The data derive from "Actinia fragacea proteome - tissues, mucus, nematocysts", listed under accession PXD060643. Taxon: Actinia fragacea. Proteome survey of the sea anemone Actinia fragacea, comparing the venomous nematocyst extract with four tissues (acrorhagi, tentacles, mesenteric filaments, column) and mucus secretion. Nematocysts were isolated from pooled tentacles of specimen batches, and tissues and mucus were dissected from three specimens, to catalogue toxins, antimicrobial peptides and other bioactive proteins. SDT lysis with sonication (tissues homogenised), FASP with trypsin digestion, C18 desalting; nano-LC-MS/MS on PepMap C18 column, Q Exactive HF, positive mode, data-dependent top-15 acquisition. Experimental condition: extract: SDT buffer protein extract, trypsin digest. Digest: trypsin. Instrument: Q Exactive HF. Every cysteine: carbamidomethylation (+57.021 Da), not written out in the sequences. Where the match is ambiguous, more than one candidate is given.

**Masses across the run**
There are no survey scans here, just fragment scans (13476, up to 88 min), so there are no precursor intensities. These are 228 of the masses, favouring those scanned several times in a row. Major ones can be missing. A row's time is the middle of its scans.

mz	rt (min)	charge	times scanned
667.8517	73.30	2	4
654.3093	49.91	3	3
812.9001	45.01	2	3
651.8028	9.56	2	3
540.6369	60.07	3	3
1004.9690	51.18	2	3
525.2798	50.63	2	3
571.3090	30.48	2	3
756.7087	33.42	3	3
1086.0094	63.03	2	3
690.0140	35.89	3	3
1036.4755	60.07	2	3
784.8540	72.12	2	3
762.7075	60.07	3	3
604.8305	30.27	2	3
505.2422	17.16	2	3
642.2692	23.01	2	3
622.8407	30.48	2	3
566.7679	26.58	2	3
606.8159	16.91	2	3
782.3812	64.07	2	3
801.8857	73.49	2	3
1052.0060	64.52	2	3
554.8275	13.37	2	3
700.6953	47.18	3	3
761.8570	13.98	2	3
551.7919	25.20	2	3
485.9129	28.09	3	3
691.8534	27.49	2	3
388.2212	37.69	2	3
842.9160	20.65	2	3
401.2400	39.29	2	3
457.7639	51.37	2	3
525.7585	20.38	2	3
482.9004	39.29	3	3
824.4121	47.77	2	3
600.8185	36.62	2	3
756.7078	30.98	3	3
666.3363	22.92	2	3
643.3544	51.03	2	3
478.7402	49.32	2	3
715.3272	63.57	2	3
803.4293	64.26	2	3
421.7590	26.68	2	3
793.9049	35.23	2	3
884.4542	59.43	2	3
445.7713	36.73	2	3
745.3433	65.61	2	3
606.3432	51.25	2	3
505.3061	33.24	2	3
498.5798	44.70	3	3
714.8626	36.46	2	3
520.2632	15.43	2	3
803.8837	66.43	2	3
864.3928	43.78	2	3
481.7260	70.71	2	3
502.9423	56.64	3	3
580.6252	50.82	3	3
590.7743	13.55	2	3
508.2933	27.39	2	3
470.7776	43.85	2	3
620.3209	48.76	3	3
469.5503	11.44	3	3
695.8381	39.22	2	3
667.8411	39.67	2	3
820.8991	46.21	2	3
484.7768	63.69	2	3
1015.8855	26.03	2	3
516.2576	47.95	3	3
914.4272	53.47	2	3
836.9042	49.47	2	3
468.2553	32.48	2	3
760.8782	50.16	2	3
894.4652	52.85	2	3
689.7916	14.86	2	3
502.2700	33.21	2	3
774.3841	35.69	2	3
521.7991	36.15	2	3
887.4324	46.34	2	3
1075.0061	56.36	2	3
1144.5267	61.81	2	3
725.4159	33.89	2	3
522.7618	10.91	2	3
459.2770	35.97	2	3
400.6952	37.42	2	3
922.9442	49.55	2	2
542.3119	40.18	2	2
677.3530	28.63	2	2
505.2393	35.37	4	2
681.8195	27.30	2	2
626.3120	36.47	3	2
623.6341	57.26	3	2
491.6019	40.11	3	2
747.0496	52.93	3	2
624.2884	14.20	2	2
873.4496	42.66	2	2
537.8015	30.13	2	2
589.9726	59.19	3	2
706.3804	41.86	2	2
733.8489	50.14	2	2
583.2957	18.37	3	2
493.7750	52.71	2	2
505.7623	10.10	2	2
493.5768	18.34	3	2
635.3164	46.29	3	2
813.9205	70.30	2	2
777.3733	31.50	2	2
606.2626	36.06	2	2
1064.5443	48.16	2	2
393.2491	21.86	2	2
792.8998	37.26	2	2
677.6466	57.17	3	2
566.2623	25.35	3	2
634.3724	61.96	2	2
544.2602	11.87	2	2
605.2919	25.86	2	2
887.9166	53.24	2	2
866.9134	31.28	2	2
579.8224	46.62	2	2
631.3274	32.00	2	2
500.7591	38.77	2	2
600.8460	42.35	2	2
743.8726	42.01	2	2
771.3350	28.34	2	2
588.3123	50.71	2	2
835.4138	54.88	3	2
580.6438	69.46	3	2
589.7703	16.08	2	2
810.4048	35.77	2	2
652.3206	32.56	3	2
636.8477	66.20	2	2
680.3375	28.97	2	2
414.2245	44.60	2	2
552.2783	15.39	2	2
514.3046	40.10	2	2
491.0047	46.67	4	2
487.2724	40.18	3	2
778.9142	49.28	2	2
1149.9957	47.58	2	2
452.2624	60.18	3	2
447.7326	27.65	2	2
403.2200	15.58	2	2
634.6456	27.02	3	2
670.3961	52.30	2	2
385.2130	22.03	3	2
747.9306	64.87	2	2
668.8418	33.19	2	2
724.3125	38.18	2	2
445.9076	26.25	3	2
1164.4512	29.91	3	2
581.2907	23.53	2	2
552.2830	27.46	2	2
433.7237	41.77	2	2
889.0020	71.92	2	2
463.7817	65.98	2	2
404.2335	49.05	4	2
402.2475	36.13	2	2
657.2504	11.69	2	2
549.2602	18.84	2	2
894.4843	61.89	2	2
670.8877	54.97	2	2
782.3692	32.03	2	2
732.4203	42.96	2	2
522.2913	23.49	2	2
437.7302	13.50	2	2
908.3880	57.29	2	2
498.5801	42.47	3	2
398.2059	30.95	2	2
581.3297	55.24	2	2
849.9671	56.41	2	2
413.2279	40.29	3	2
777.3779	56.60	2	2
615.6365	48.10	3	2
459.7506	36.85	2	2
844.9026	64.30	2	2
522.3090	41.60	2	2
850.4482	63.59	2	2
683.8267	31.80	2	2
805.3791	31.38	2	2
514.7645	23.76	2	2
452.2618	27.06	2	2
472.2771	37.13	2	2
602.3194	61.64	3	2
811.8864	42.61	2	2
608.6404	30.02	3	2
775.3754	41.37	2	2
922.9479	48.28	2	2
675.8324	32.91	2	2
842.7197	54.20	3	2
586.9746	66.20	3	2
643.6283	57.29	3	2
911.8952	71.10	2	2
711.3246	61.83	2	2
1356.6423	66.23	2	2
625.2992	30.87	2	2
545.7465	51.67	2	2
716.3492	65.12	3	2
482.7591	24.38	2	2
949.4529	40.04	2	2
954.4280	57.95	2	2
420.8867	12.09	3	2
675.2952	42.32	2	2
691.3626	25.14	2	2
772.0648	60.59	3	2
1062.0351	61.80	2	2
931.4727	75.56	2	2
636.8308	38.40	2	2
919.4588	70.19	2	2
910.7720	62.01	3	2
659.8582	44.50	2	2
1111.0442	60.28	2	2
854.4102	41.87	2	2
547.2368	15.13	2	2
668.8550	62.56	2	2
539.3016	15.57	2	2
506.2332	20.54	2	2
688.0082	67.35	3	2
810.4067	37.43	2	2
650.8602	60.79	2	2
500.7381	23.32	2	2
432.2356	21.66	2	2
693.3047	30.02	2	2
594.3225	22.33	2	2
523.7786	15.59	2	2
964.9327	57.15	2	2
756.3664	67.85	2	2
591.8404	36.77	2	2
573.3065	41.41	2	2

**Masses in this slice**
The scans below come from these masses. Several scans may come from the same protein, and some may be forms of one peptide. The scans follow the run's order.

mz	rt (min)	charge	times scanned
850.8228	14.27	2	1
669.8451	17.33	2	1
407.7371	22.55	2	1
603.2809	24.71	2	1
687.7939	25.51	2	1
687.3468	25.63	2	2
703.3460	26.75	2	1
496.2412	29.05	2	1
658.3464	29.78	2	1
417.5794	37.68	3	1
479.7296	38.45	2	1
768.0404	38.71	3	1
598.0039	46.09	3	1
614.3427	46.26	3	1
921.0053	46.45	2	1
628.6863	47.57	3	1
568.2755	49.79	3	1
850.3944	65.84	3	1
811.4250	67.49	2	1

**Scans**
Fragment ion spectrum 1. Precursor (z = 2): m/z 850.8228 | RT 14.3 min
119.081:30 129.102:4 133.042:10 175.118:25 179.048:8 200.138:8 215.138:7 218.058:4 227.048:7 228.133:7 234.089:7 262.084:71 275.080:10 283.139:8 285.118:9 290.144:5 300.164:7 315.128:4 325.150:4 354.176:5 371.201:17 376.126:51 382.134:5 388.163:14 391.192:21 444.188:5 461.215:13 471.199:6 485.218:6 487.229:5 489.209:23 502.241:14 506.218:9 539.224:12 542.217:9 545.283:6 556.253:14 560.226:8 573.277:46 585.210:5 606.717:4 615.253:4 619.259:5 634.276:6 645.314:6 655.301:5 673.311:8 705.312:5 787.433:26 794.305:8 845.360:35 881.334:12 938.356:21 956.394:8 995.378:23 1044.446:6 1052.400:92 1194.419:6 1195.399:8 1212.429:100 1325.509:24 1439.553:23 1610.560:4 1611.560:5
Ranked matches:
1. TCNLCGGGSCQDTDR (99%)
Source protein: Metalloendopeptidase (LOC116290999, A0A6P8HE49, Actinia tenebrosa)
Fragment assignments: 175.118 = y1, 290.144 = y2, 391.192 = y3, 506.218 = y4, 634.276 = y5, 794.305 = y6, 881.334 = y7, 938.356 = y8, 995.378 = y9, 1052.400 = y10, 1212.429 = y11, 606.717 = y11^2, 1325.509 = y12, 1439.553 = y13, 262.084 = b2, 376.126 = b3, 489.209 = b4, 1194.419 = y11-18, 1195.399 = y11-17, 471.199 = b4-18, 234.089 = a2, 461.215 = a4, 200.138 = int(NL-28), 218.058 = int(CG), 228.133 = int(NL), 275.080 = int(CN), 388.163 = int(CNL), 133.042 = imm C(cam)

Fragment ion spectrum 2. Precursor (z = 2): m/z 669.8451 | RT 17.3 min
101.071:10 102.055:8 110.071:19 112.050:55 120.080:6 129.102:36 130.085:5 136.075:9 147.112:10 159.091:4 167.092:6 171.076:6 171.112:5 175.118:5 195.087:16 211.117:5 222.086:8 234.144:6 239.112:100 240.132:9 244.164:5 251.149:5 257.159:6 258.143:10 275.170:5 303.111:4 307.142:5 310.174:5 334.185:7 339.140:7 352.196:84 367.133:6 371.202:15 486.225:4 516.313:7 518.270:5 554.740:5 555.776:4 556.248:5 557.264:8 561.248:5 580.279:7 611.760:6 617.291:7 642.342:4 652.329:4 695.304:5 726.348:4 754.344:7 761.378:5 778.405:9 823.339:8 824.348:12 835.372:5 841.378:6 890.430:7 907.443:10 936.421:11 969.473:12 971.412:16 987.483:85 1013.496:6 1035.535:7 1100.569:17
Ranked matches:
1. THLPGYIADHSK (99%)
Source protein: Peroxiredoxin-5 (LOC116306146, A0A6P8J1R1, Actinia tenebrosa)
Fragment assignments: 147.112 = y1, 234.144 = y2, 371.202 = y3, 486.225 = y4, 557.264 = y5, 890.430 = y8, 987.483 = y9, 1100.569 = y10, 239.112 = b2, 352.196 = b3, 129.102 = y1-18, 130.085 = y1-17, 969.473 = y9-18, 334.185 = b3-18, 211.117 = a2, 251.149 = int(HL), 617.291 = int(PGYIAD), 110.071 = imm H, 136.075 = imm Y

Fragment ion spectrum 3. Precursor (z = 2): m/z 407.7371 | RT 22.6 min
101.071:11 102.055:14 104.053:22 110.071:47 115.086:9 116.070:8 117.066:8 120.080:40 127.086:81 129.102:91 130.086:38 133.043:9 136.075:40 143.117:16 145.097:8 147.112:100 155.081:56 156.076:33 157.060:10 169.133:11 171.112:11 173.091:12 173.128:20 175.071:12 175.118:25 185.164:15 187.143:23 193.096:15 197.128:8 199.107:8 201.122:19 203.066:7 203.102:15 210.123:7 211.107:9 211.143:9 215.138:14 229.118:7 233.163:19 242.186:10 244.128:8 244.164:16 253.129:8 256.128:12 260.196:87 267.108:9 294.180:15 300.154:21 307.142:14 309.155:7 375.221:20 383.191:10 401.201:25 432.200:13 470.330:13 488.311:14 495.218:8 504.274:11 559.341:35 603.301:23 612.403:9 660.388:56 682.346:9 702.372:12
Ranked matches:
1. GPTAIDIK (99%)
Source protein: Metalloendopeptidase (LOC116290999, A0A6P8HE49, Actinia tenebrosa)
Fragment assignments: 147.112 = y1, 260.196 = y2, 375.221 = y3, 559.341 = y5, 660.388 = y6, 155.081 = b2, 256.128 = b3, 129.102 = y1-18, 130.086 = y1-17, 242.186 = y2-18, 309.155 = b4-18, 127.086 = a2, 300.154 = int(AID), 401.201 = int(TAID)

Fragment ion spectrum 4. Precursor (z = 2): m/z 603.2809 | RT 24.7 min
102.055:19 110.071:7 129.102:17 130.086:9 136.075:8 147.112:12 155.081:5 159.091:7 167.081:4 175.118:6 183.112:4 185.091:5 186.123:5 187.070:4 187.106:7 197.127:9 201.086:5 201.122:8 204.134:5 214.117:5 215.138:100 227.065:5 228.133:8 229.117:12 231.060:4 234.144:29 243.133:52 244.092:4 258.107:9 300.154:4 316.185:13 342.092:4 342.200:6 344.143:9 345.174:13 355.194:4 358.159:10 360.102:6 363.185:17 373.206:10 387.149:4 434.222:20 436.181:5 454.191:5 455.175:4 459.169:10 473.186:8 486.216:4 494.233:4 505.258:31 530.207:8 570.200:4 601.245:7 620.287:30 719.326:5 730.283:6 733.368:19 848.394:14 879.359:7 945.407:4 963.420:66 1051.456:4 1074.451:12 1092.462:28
Ranked matches:
1. LEDDLDAAESK (99%)
Source protein: Tropomyosin-like (LOC116303629, A0A6P8IPS3, Actinia tenebrosa)
Fragment assignments: 147.112 = y1, 234.144 = y2, 363.185 = y3, 434.222 = y4, 505.258 = y5, 620.287 = y6, 733.368 = y7, 848.394 = y8, 963.420 = y9, 1092.462 = y10, 243.133 = b2, 358.159 = b3, 473.186 = b4, 129.102 = y1-18, 130.086 = y1-17, 345.174 = y3-18, 945.407 = y9-18, 1074.451 = y10-18, 455.175 = b4-18, 215.138 = a2, 187.070 = int(DA), 201.086 = int(AE), 201.122 = int(DL-28), 229.117 = int(DL), 231.060 = int(DD), 258.107 = int(DAA), 300.154 = int(LDA), 342.092 = int(EDD-18), 344.143 = int(DDL), 360.102 = int(EDD), 387.149 = int(DAAE), 459.169 = int(DDLD), 102.055 = imm E

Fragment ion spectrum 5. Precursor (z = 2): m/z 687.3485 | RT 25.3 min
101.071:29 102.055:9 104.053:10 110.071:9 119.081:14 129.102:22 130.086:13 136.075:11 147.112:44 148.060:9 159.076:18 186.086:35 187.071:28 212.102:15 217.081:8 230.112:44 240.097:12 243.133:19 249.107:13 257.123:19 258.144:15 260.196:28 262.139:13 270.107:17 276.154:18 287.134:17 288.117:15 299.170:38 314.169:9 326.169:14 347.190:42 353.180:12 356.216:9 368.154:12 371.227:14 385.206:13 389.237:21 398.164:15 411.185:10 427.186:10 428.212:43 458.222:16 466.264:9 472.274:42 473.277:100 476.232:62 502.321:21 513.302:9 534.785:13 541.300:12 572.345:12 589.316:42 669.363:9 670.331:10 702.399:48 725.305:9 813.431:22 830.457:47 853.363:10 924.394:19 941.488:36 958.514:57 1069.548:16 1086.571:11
Ranked matches:
1. ADTQQQLIEAEK (99%)
Source protein: Tropomyosin-like (LOC116303629, A0A6P8IPS3, Actinia tenebrosa)
Fragment assignments: 147.112 = y1, 276.154 = y2, 347.190 = y3, 476.232 = y4, 589.316 = y5, 702.399 = y6, 830.457 = y7, 958.514 = y8, 1086.571 = y9, 187.071 = b2, 288.117 = b3, 129.102 = y1-18, 130.086 = y1-17, 258.144 = y2-18, 458.222 = y4-18, 813.431 = y7-17, 941.488 = y8-17, 1069.548 = y9-17, 534.785 = y9-18^2, 270.107 = b3-18, 398.164 = b4-18, 159.076 = a2, 212.102 = int(TQ-18), 217.081 = int(DT), 230.112 = int(TQ), 243.133 = int(IE), 257.123 = int(QQ), 314.169 = int(IEA), 356.216 = int(LIE), 101.071 = imm Q, 102.055 = imm E

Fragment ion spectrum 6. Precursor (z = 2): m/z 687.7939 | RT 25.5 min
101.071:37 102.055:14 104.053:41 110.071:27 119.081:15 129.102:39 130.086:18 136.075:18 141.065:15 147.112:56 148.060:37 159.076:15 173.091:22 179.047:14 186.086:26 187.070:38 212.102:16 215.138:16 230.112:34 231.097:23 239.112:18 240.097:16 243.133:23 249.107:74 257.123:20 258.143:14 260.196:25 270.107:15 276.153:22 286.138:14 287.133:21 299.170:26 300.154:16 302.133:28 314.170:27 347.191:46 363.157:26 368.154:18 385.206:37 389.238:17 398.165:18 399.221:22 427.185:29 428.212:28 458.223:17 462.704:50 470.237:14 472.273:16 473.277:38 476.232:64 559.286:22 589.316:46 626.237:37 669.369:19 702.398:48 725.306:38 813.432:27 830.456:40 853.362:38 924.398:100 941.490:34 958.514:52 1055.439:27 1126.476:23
Ranked matches:
1. HTEEEVQAMATE (99%)
Source protein: 60S ribosomal protein L26-like (LOC116287113, A0A6P8H2F9, Actinia tenebrosa)
Fragment assignments: 148.060 = y1, 249.107 = y2, 239.112 = b2, 368.154 = b3, 626.237 = b5, 725.306 = b6, 363.157 = b6^2, 853.362 = b7, 427.185 = b7^2, 924.398 = b8, 462.704 = b8^2, 1055.439 = b9, 1126.476 = b10, 231.097 = y2-18, 302.133 = y3-18, 299.170 = int(VQA), 428.212 = int(EVQA), 101.071 = imm Q, 102.055 = imm E, 104.053 = imm M, 110.071 = imm H

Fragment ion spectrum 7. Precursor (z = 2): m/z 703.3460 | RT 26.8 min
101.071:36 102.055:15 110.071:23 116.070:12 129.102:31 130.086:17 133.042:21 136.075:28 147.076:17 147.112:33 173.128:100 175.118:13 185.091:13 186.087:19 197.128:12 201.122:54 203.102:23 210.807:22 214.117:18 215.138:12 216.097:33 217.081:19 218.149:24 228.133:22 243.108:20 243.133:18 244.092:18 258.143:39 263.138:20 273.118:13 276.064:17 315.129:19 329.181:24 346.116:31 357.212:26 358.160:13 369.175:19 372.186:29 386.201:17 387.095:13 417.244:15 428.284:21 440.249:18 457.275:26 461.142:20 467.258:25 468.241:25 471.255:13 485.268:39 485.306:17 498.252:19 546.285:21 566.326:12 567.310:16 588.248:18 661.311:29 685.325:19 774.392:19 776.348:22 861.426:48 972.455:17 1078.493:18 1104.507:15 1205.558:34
Ranked matches:
1. SITDQSLDEAQAK (99%)
Source protein: Pre-B-cell leukemia transcription factor 1-like (LOC116290183, A0A6P8HK29, Actinia tenebrosa)
Fragment assignments: 147.112 = y1, 218.149 = y2, 417.244 = y4, 546.285 = y5, 661.311 = y6, 774.392 = y7, 861.426 = y8, 1104.507 = y10, 1205.558 = y11, 201.122 = b2, 129.102 = y1-18, 130.086 = y1-17, 329.181 = y3-17, 972.455 = y9-17, 173.128 = a2, 358.160 = int(LDE), 101.071 = imm Q, 102.055 = imm E

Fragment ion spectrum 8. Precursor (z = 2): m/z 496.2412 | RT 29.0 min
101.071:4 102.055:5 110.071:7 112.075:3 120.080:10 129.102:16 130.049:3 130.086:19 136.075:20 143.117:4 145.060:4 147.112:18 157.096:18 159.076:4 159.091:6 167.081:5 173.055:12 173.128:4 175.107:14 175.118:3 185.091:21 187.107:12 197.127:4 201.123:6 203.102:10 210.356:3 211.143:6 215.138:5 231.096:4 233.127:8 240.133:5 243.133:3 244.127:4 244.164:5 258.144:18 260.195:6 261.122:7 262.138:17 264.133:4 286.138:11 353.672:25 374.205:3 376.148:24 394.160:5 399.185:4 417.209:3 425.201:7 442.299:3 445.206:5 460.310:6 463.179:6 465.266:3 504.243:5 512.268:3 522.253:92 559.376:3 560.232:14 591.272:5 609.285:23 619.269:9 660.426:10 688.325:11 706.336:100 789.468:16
Ranked matches:
1. DGIPSPYDK (99%)
Source protein: Large ribosomal subunit protein uL13 (LOC116306645, A0A6P8IZI8, Actinia tenebrosa)
Fragment assignments: 147.112 = y1, 262.138 = y2, 425.201 = y3, 522.253 = y4, 609.285 = y5, 706.336 = y6, 353.672 = y6^2, 173.055 = b2, 286.138 = b3, 129.102 = y1-18, 130.086 = y1-17, 244.127 = y2-18, 504.243 = y4-18, 591.272 = y5-18, 688.325 = y6-18, 145.060 = a2, 258.144 = a3, 157.096 = int(PS-28), 167.081 = int(PS-18), 185.091 = int(PS), 211.143 = int(IP), 233.127 = int(PY-28), 261.122 = int(PY), 376.148 = int(PYD), 445.206 = int(PSPY), 463.179 = int(SPYD), 560.232 = int(PSPYD), 136.075 = imm Y

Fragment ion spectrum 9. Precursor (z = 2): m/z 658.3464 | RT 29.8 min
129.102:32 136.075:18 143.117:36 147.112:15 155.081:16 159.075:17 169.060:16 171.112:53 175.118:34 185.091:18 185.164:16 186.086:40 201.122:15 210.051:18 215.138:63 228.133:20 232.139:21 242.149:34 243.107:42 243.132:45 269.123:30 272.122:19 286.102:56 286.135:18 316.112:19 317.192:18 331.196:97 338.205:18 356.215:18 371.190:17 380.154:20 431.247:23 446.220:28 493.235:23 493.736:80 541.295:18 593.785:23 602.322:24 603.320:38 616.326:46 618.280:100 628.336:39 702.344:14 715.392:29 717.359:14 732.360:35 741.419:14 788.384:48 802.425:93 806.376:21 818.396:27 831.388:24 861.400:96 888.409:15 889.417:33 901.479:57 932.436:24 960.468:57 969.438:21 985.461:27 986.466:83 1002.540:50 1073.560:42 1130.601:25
Ranked matches:
1. ANGATVSVGIDPSK (99%)
Source protein: 60S ribosomal protein L26-like (LOC116287113, A0A6P8H2F9, Actinia tenebrosa)
Fragment assignments: 147.112 = y1, 331.196 = y3, 446.220 = y4, 616.326 = y6, 715.392 = y7, 802.425 = y8, 1002.540 = y10, 1130.601 = y12, 186.086 = b2, 243.107 = b3, 129.102 = y1-18, 541.295 = y5-18, 169.060 = b2-17

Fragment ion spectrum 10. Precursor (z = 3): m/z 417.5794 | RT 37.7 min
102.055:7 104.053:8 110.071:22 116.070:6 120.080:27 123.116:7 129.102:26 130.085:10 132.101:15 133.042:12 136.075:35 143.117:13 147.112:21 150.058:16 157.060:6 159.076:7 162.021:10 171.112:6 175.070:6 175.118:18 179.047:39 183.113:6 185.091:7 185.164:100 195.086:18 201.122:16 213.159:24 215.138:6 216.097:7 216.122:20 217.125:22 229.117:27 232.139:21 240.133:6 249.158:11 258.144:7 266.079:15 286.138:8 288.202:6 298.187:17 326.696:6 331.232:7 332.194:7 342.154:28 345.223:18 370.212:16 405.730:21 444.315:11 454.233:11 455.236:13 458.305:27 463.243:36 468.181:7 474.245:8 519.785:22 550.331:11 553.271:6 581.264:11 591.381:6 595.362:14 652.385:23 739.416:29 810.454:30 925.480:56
Ranked matches:
1. IVIDASGHLLGR (99%)
Source protein: Large ribosomal subunit protein uL13 (LOC116306645, A0A6P8IZI8, Actinia tenebrosa)
Fragment assignments: 175.118 = y1, 232.139 = y2, 345.223 = y3, 458.305 = y4, 595.362 = y5, 298.187 = y5^2, 652.385 = y6, 326.696 = y6^2, 739.416 = y7, 370.212 = y7^2, 810.454 = y8, 405.730 = y8^2, 925.480 = y9, 463.243 = y9^2, 519.785 = y10^2, 213.159 = b2, 185.164 = a2, 143.117 = int(LG-28), 159.076 = int(AS), 171.112 = int(LG), 195.086 = int(GH), 201.122 = int(ID-28), 216.097 = int(ASG), 229.117 = int(ID), 110.071 = imm H

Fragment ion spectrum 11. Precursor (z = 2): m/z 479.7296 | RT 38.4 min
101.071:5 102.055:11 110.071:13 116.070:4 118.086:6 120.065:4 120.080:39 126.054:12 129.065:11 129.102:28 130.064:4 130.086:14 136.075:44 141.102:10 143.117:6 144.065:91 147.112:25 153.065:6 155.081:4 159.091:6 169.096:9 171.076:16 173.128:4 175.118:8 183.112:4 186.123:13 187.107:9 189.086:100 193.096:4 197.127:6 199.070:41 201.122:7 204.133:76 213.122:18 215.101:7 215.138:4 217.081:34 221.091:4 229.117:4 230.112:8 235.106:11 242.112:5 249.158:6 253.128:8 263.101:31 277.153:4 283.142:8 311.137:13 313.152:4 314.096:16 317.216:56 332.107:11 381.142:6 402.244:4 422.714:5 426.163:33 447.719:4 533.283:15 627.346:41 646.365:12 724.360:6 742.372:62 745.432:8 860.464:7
Ranked matches:
1. DTDFYLGK (98%)
Source protein: Large ribosomal subunit protein eL33 (LOC116289970, A0A6P8HJL8, Actinia tenebrosa)
Fragment assignments: 147.112 = y1, 204.133 = y2, 317.216 = y3, 627.346 = y5, 742.372 = y6, 217.081 = b2, 332.107 = b3, 129.102 = y1-18, 130.086 = y1-17, 186.123 = y2-18, 187.107 = y2-17, 724.360 = y6-18, 199.070 = b2-18, 314.096 = b3-18, 189.086 = a2, 235.106 = int(DF-28), 249.158 = int(YL-28), 263.101 = int(DF), 277.153 = int(YL), 283.142 = int(FY-28), 311.137 = int(FY), 426.163 = int(DFY), 120.080 = imm F, 136.075 = imm Y

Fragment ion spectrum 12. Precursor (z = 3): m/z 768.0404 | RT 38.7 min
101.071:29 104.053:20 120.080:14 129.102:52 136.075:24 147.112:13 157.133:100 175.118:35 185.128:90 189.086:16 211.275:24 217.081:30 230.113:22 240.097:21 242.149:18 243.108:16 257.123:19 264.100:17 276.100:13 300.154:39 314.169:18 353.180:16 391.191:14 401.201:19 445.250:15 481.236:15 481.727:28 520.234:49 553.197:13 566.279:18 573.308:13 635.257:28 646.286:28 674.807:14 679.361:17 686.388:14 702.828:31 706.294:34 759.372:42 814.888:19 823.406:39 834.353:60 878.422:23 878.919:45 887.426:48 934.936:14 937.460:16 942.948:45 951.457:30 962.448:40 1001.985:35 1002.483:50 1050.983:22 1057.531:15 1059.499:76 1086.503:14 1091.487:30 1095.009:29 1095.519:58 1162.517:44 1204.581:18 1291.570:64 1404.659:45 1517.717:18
Ranked matches:
1. LADTQQQLIEAEKQADESER (99%)
Source protein: Tropomyosin-like (LOC116303629, A0A6P8IPS3, Actinia tenebrosa)
Fragment assignments: 175.118 = y1, 391.191 = y3, 520.234 = y4, 635.257 = y5, 706.294 = y6, 834.353 = y7, 962.448 = y8, 481.727 = y8^2, 1091.487 = y9, 1162.517 = y10, 1291.570 = y11, 646.286 = y11^2, 1404.659 = y12, 702.828 = y12^2, 1517.717 = y13, 759.372 = y13^2, 823.406 = y14^2, 887.426 = y15^2, 951.457 = y16^2, 1001.985 = y17^2, 1059.499 = y18^2, 1095.009 = y19^2, 185.128 = b2, 300.154 = b3, 401.201 = b4, 814.888 = y14-17^2, 878.422 = y15-18^2, 878.919 = y15-17^2, 942.948 = y16-17^2, 1050.983 = y18-17^2, 1086.503 = y19-17^2, 157.133 = a2, 189.086 = int(DT-28), 217.081 = int(DT), 230.113 = int(TQ), 242.149 = int(QL), 257.123 = int(QQ), 314.169 = int(IEA), 101.071 = imm Q, 1002.483 = y17^2 M+1, 1095.519 = y19^2 M+1

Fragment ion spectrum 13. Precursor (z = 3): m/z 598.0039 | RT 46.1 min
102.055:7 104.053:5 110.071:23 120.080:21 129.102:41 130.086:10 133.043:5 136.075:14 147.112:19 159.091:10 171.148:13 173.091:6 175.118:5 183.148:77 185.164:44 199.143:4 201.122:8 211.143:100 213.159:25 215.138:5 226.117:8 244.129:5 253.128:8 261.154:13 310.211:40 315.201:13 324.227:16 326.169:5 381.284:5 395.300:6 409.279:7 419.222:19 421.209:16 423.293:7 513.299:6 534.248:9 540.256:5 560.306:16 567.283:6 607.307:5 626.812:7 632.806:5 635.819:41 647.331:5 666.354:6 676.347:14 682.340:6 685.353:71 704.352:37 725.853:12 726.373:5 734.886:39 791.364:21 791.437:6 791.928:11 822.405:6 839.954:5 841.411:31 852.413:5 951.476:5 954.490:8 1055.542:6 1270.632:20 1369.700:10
Ranked matches:
1. IPLVVGGTTLHGIDGTNK (99%)
Source protein: Tubby-like protein (LOC116301038, A0A6P8IGP4, Actinia tenebrosa)
Fragment assignments: 147.112 = y1, 261.154 = y2, 419.222 = y4, 534.248 = y5, 647.331 = y6, 704.352 = y7, 841.411 = y8, 421.209 = y8^2, 954.490 = y9, 1055.542 = y10, 607.307 = y12^2, 1270.632 = y13, 635.819 = y13^2, 1369.700 = y14, 685.353 = y14^2, 734.886 = y15^2, 839.954 = y17^2, 560.306 = y17^3, 211.143 = b2, 324.227 = b3, 423.293 = b4, 129.102 = y1-18, 130.086 = y1-17, 244.129 = y2-17, 173.091 = y3-17^2, 626.812 = y13-18^2, 676.347 = y14-18^2, 726.373 = y15-17^2, 183.148 = a2, 395.300 = a4, 171.148 = int(VV-28), 185.164 = int(LV-28), 199.143 = int(VV), 213.159 = int(LV), 215.138 = int(TL), 310.211 = int(PLV), 409.279 = int(PLVV), 110.071 = imm H

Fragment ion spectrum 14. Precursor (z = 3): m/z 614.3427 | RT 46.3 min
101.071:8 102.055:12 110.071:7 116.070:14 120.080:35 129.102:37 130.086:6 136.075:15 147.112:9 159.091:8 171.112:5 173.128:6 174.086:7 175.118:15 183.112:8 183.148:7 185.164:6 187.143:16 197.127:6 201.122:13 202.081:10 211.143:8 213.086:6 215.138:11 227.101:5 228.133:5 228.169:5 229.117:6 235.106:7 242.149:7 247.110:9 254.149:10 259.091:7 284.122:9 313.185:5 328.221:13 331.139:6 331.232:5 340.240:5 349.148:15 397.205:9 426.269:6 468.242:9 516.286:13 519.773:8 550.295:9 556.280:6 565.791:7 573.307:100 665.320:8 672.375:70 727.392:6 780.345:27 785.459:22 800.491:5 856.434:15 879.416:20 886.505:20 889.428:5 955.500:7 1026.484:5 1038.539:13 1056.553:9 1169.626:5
Ranked matches:
1. VKQLEEEVTLVGNNLR (98%)
Source protein: Tropomyosin-like (LOC116303629, A0A6P8IPS3, Actinia tenebrosa)
Fragment assignments: 175.118 = y1, 516.286 = y4, 573.307 = y5, 672.375 = y6, 785.459 = y7, 886.505 = y8, 228.169 = b2, 727.392 = b6, 856.434 = b7, 955.500 = b8, 1056.553 = b9, 1169.626 = b10, 556.280 = y5-17, 211.143 = b2-17, 1038.539 = b9-18, 519.773 = b9-18^2, 173.128 = int(VT-28), 183.112 = int(VT-18), 187.143 = int(TL-28), 197.127 = int(TL-18), 201.122 = int(VT), 215.138 = int(TL), 228.133 = int(NL), 229.117 = int(EV), 242.149 = int(QL), 259.091 = int(EE), 101.071 = imm Q, 102.055 = imm E

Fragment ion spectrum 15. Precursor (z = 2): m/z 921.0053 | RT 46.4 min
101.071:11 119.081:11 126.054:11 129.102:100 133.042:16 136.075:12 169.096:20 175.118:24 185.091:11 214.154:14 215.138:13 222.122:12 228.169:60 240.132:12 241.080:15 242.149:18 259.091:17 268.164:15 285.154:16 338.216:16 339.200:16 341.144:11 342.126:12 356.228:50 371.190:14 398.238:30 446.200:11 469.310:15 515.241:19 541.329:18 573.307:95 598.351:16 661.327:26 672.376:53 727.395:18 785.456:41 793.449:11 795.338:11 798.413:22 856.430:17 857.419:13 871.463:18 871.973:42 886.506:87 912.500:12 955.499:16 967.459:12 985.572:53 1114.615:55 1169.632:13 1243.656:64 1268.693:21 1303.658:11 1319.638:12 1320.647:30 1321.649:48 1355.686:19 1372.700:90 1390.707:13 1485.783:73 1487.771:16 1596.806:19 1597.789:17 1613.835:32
Same neutral mass as scan 14, at another charge and at about the same time. The peaks in common include that scan's b7, b8, b10, y1, y5, y6, y7 and y8.
Ranked matches:
1. VKQLEEEVTLVGNNLR (99%)
Source protein: Tropomyosin-like (LOC116303629, A0A6P8IPS3, Actinia tenebrosa)
Fragment assignments: 175.118 = y1, 573.307 = y5, 672.376 = y6, 785.456 = y7, 886.506 = y8, 985.572 = y9, 1114.615 = y10, 1243.656 = y11, 1372.700 = y12, 1485.783 = y13, 1613.835 = y14, 871.463 = y15^2, 228.169 = b2, 356.228 = b3, 469.310 = b4, 598.351 = b5, 727.395 = b6, 856.430 = b7, 955.499 = b8, 1169.632 = b10, 1268.693 = b11, 1355.686 = y12-17, 1596.806 = y14-17, 798.413 = y14-18^2, 338.216 = b3-18, 339.200 = b3-17, 912.500 = prec-17^2, 214.154 = int(QL-28), 215.138 = int(TL), 241.080 = int(EE-18), 242.149 = int(QL), 259.091 = int(EE), 371.190 = int(QLE), 101.071 = imm Q

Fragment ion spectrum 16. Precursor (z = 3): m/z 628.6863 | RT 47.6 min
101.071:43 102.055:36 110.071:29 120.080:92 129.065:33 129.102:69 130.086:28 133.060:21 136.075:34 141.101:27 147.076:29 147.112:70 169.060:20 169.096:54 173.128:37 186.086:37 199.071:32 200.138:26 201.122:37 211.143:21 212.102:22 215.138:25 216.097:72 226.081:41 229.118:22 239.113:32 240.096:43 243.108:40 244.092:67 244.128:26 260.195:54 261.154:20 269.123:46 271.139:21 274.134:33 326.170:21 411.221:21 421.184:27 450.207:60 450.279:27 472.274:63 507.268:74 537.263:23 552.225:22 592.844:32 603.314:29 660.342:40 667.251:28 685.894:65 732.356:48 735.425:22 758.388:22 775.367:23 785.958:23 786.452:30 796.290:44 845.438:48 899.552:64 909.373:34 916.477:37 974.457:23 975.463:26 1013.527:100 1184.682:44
Against scan 9, this peptide measures about 568.36 Da heavier. The peaks in common include scan 9's b2, b3 and y1. Shifted by that mass: that scan's y3 to 899.552 (y8 here), y6 to 1184.682 (y11 here).
Ranked matches:
1. ANGATVSVGIDPSKVE(+14.02)VVK (70%)
2. ANGATVSVGIDPSK(+14.02)VEVVK (15%)
Localization is not certain.
Source protein: 60S ribosomal protein L26-like (LOC116287113, A0A6P8H2F9, Actinia tenebrosa)
Fragment assignments for the leading candidate: 147.112 = y1, 173.128 = y3^2, 899.552 = y8, 450.279 = y8^2, 1184.682 = y11, 592.844 = y11^2, 685.894 = y13^2, 735.425 = y14^2, 785.958 = y15^2, 186.086 = b2, 243.108 = b3, 129.102 = y1-18, 130.086 = y1-17, 169.060 = b2-17, 226.081 = b3-17, 244.128 = int(SVG), 326.170 = int(IDP)

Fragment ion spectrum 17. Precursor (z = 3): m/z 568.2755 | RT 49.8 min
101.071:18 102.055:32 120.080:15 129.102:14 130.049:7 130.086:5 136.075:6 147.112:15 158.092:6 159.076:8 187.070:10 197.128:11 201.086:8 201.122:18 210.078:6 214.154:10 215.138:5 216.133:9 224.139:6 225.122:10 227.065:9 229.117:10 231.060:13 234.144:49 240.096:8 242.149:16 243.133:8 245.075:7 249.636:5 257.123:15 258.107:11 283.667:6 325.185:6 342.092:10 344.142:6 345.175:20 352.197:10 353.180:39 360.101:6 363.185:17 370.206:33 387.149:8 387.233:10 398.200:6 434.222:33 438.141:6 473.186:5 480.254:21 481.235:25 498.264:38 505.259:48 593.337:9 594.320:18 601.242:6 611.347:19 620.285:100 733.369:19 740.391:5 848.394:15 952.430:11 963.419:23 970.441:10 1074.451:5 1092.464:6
Against scan 4, this peptide measures about 497.26 Da heavier. The peaks in common include that scan's y3, y4, y5, y6, y7, y8, y9 and y10. Moved by the same mass: scan 4's b2 to 740.391 (b6 here), b4 to 970.441 (b8 here).
Ranked matches:
1. QLQQLEDDLDAAESK (99%)
Source protein: Tropomyosin-like (LOC116303629, A0A6P8IPS3, Actinia tenebrosa)
Fragment assignments: 147.112 = y1, 234.144 = y2, 363.185 = y3, 434.222 = y4, 505.259 = y5, 620.285 = y6, 733.369 = y7, 848.394 = y8, 963.419 = y9, 1092.464 = y10, 242.149 = b2, 370.206 = b3, 498.264 = b4, 611.347 = b5, 740.391 = b6, 970.441 = b8, 129.102 = y1-18, 130.086 = y1-17, 216.133 = y2-18, 345.175 = y3-18, 1074.451 = y10-18, 224.139 = b2-18, 225.122 = b2-17, 352.197 = b3-18, 353.180 = b3-17, 480.254 = b4-18, 481.235 = b4-17, 593.337 = b5-18, 594.320 = b5-17, 952.430 = b8-18, 101.071 = a1, 214.154 = a2, 159.076 = int(DA-28), 187.070 = int(DA), 201.086 = int(AE), 201.122 = int(DL-28), 215.138 = int(LE-28), 227.065 = int(ED-18), 229.117 = int(DL), 231.060 = int(DD), 243.133 = int(LE), 245.075 = int(ED), 257.123 = int(QQ), 258.107 = int(DAA), 342.092 = int(EDD-18), 344.142 = int(DDL), 360.101 = int(EDD), 387.149 = int(DAAE), 473.186 = int(LEDD), 102.055 = imm E

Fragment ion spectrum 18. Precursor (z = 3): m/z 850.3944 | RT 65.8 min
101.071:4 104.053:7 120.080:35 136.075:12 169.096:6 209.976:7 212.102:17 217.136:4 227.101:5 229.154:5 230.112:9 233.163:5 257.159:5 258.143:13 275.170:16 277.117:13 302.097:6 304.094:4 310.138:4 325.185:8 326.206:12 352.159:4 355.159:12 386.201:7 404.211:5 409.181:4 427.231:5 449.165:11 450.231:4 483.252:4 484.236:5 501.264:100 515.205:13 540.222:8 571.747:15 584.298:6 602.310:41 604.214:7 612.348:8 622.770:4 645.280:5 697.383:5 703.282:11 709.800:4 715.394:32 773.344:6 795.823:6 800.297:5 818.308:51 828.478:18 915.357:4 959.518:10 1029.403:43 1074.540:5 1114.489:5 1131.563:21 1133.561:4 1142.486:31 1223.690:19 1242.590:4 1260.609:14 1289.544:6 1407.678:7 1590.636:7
Ranked matches:
1. VDHGMYDPNLFEGDMLLTPEQK (99%)
Source protein: Metalloendopeptidase (LOC116290999, A0A6P8HE49, Actinia tenebrosa)
Fragment assignments: 275.170 = y2, 404.211 = y3, 501.264 = y4, 602.310 = y5, 715.394 = y6, 828.478 = y7, 959.518 = y8, 1074.540 = y9, 1131.563 = y10, 1260.609 = y11, 1407.678 = y12, 352.159 = b3, 409.181 = b4, 540.222 = b5, 703.282 = b6, 818.308 = b7, 915.357 = b8, 1029.403 = b9, 515.205 = b9^2, 1142.486 = b10, 571.747 = b10^2, 1289.544 = b11, 645.280 = b11^2, 709.800 = b12^2, 1590.636 = b14, 795.823 = b14^2, 257.159 = y2-18, 258.143 = y2-17, 386.201 = y3-18, 483.252 = y4-18, 484.236 = y4-17, 584.298 = y5-18, 697.383 = y6-18, 1242.590 = y11-18, 800.297 = b7-18, 1114.489 = a10, 212.102 = int(PN), 227.101 = int(PE), 277.117 = int(FE), 302.097 = int(EGD), 304.094 = int(GDM), 325.185 = int(PNL), 355.159 = int(PEQ), 449.165 = int(FEGD), 101.071 = imm Q, 104.053 = imm M, 120.080 = imm F, 136.075 = imm Y

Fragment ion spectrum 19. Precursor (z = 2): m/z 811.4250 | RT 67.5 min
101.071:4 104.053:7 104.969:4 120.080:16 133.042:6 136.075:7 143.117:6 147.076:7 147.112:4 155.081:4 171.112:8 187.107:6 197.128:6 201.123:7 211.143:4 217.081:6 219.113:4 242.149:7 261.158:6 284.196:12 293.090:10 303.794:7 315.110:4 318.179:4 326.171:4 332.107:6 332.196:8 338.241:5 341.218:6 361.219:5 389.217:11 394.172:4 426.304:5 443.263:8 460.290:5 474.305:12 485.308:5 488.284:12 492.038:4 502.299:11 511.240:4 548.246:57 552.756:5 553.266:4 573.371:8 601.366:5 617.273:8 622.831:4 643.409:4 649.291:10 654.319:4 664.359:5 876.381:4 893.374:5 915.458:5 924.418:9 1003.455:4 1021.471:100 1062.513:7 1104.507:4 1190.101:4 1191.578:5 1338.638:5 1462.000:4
Ranked matches:
1. GILFAVPGAFTPGCSK (99%)
Source protein: Peroxiredoxin-5 (LOC116306146, A0A6P8J1R1, Actinia tenebrosa)
Fragment assignments: 147.112 = y1, 394.172 = y3, 548.246 = y5, 649.291 = y6, 924.418 = y9, 1021.471 = y10, 511.240 = y10^2, 1191.578 = y12, 1338.638 = y13, 171.112 = b2, 284.196 = b3, 502.299 = b5, 601.366 = b6, 1003.455 = y10-18, 143.117 = a2, 474.305 = a5, 573.371 = a6, 155.081 = int(PG), 197.128 = int(VP), 219.113 = int(FA), 261.158 = int(LF), 315.110 = int(PGC), 318.179 = int(FAV), 332.196 = int(LFA), 120.080 = imm F, 133.042 = imm C(cam)

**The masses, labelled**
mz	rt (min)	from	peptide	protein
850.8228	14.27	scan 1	TCNLCGGGSCQDTDR	Metalloendopeptidase (A0A6P8HE49)
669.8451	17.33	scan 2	THLPGYIADHSK	Peroxiredoxin-5 (A0A6P8J1R1)
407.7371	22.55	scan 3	GPTAIDIK	Metalloendopeptidase (A0A6P8HE49)
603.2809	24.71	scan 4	LEDDLDAAESK	Tropomyosin-like (A0A6P8IPS3)
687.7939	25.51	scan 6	HTEEEVQAMATE	60S ribosomal protein L26-like (A0A6P8H2F9)
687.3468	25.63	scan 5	ADTQQQLIEAEK	Tropomyosin-like (A0A6P8IPS3)
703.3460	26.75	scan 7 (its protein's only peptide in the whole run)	SITDQSLDEAQAK	Pre-B-cell leukemia transcription factor 1-like (A0A6P8HK29) (rests on one peptide)
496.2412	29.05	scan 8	DGIPSPYDK	Large ribosomal subunit protein uL13 (A0A6P8IZI8)
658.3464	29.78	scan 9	ANGATVSVGIDPSK	60S ribosomal protein L26-like (A0A6P8H2F9)
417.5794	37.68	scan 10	IVIDASGHLLGR	Large ribosomal subunit protein uL13 (A0A6P8IZI8)
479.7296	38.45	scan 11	DTDFYLGK	Large ribosomal subunit protein eL33 (A0A6P8HJL8)
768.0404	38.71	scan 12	LADTQQQLIEAEKQADESER	Tropomyosin-like (A0A6P8IPS3)
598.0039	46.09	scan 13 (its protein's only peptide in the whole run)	IPLVVGGTTLHGIDGTNK	Tubby-like protein (A0A6P8IGP4) (rests on one peptide)
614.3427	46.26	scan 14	VKQLEEEVTLVGNNLR	Tropomyosin-like (A0A6P8IPS3)
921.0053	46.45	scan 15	VKQLEEEVTLVGNNLR	Tropomyosin-like (A0A6P8IPS3)
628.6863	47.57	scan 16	ANGATVSVGIDPSKVE(+14.02)VVK (site uncertain)	60S ribosomal protein L26-like (A0A6P8H2F9)
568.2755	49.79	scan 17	QLQQLEDDLDAAESK	Tropomyosin-like (A0A6P8IPS3)
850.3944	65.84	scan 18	VDHGMYDPNLFEGDMLLTPEQK	Metalloendopeptidase (A0A6P8HE49)
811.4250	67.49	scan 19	GILFAVPGAFTPGCSK	Peroxiredoxin-5 (A0A6P8J1R1)

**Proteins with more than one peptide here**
- Scans 1, 3 and 18: 3 peptides of Metalloendopeptidase (LOC116290999, A0A6P8HE49, Actinia tenebrosa). These scans cover residues 16-37, 223-230 and 306-320 of its 347 residues.
- Scans 2 and 19: 2 peptides of Peroxiredoxin-5 (LOC116306146, A0A6P8J1R1, Actinia tenebrosa). These scans cover residues 67-94 of its 192 residues.
- Scans 4, 5, 12, 14, 15 and 17: 5 peptides of Tropomyosin-like (LOC116303629, A0A6P8IPS3, Actinia tenebrosa). These scans cover residues 49-83 and 148-163 of its 242 residues.
- Scans 6, 9 and 16: 3 peptides of 60S ribosomal protein L26-like (LOC116287113, A0A6P8H2F9, Actinia tenebrosa). These scans cover residues 90-108 and 133-144 of its 144 residues.
- Scans 8 and 10: 2 peptides of Large ribosomal subunit protein uL13 (LOC116306645, A0A6P8IZI8, Actinia tenebrosa). These scans cover residues 7-18 and 106-114 of its 201 residues.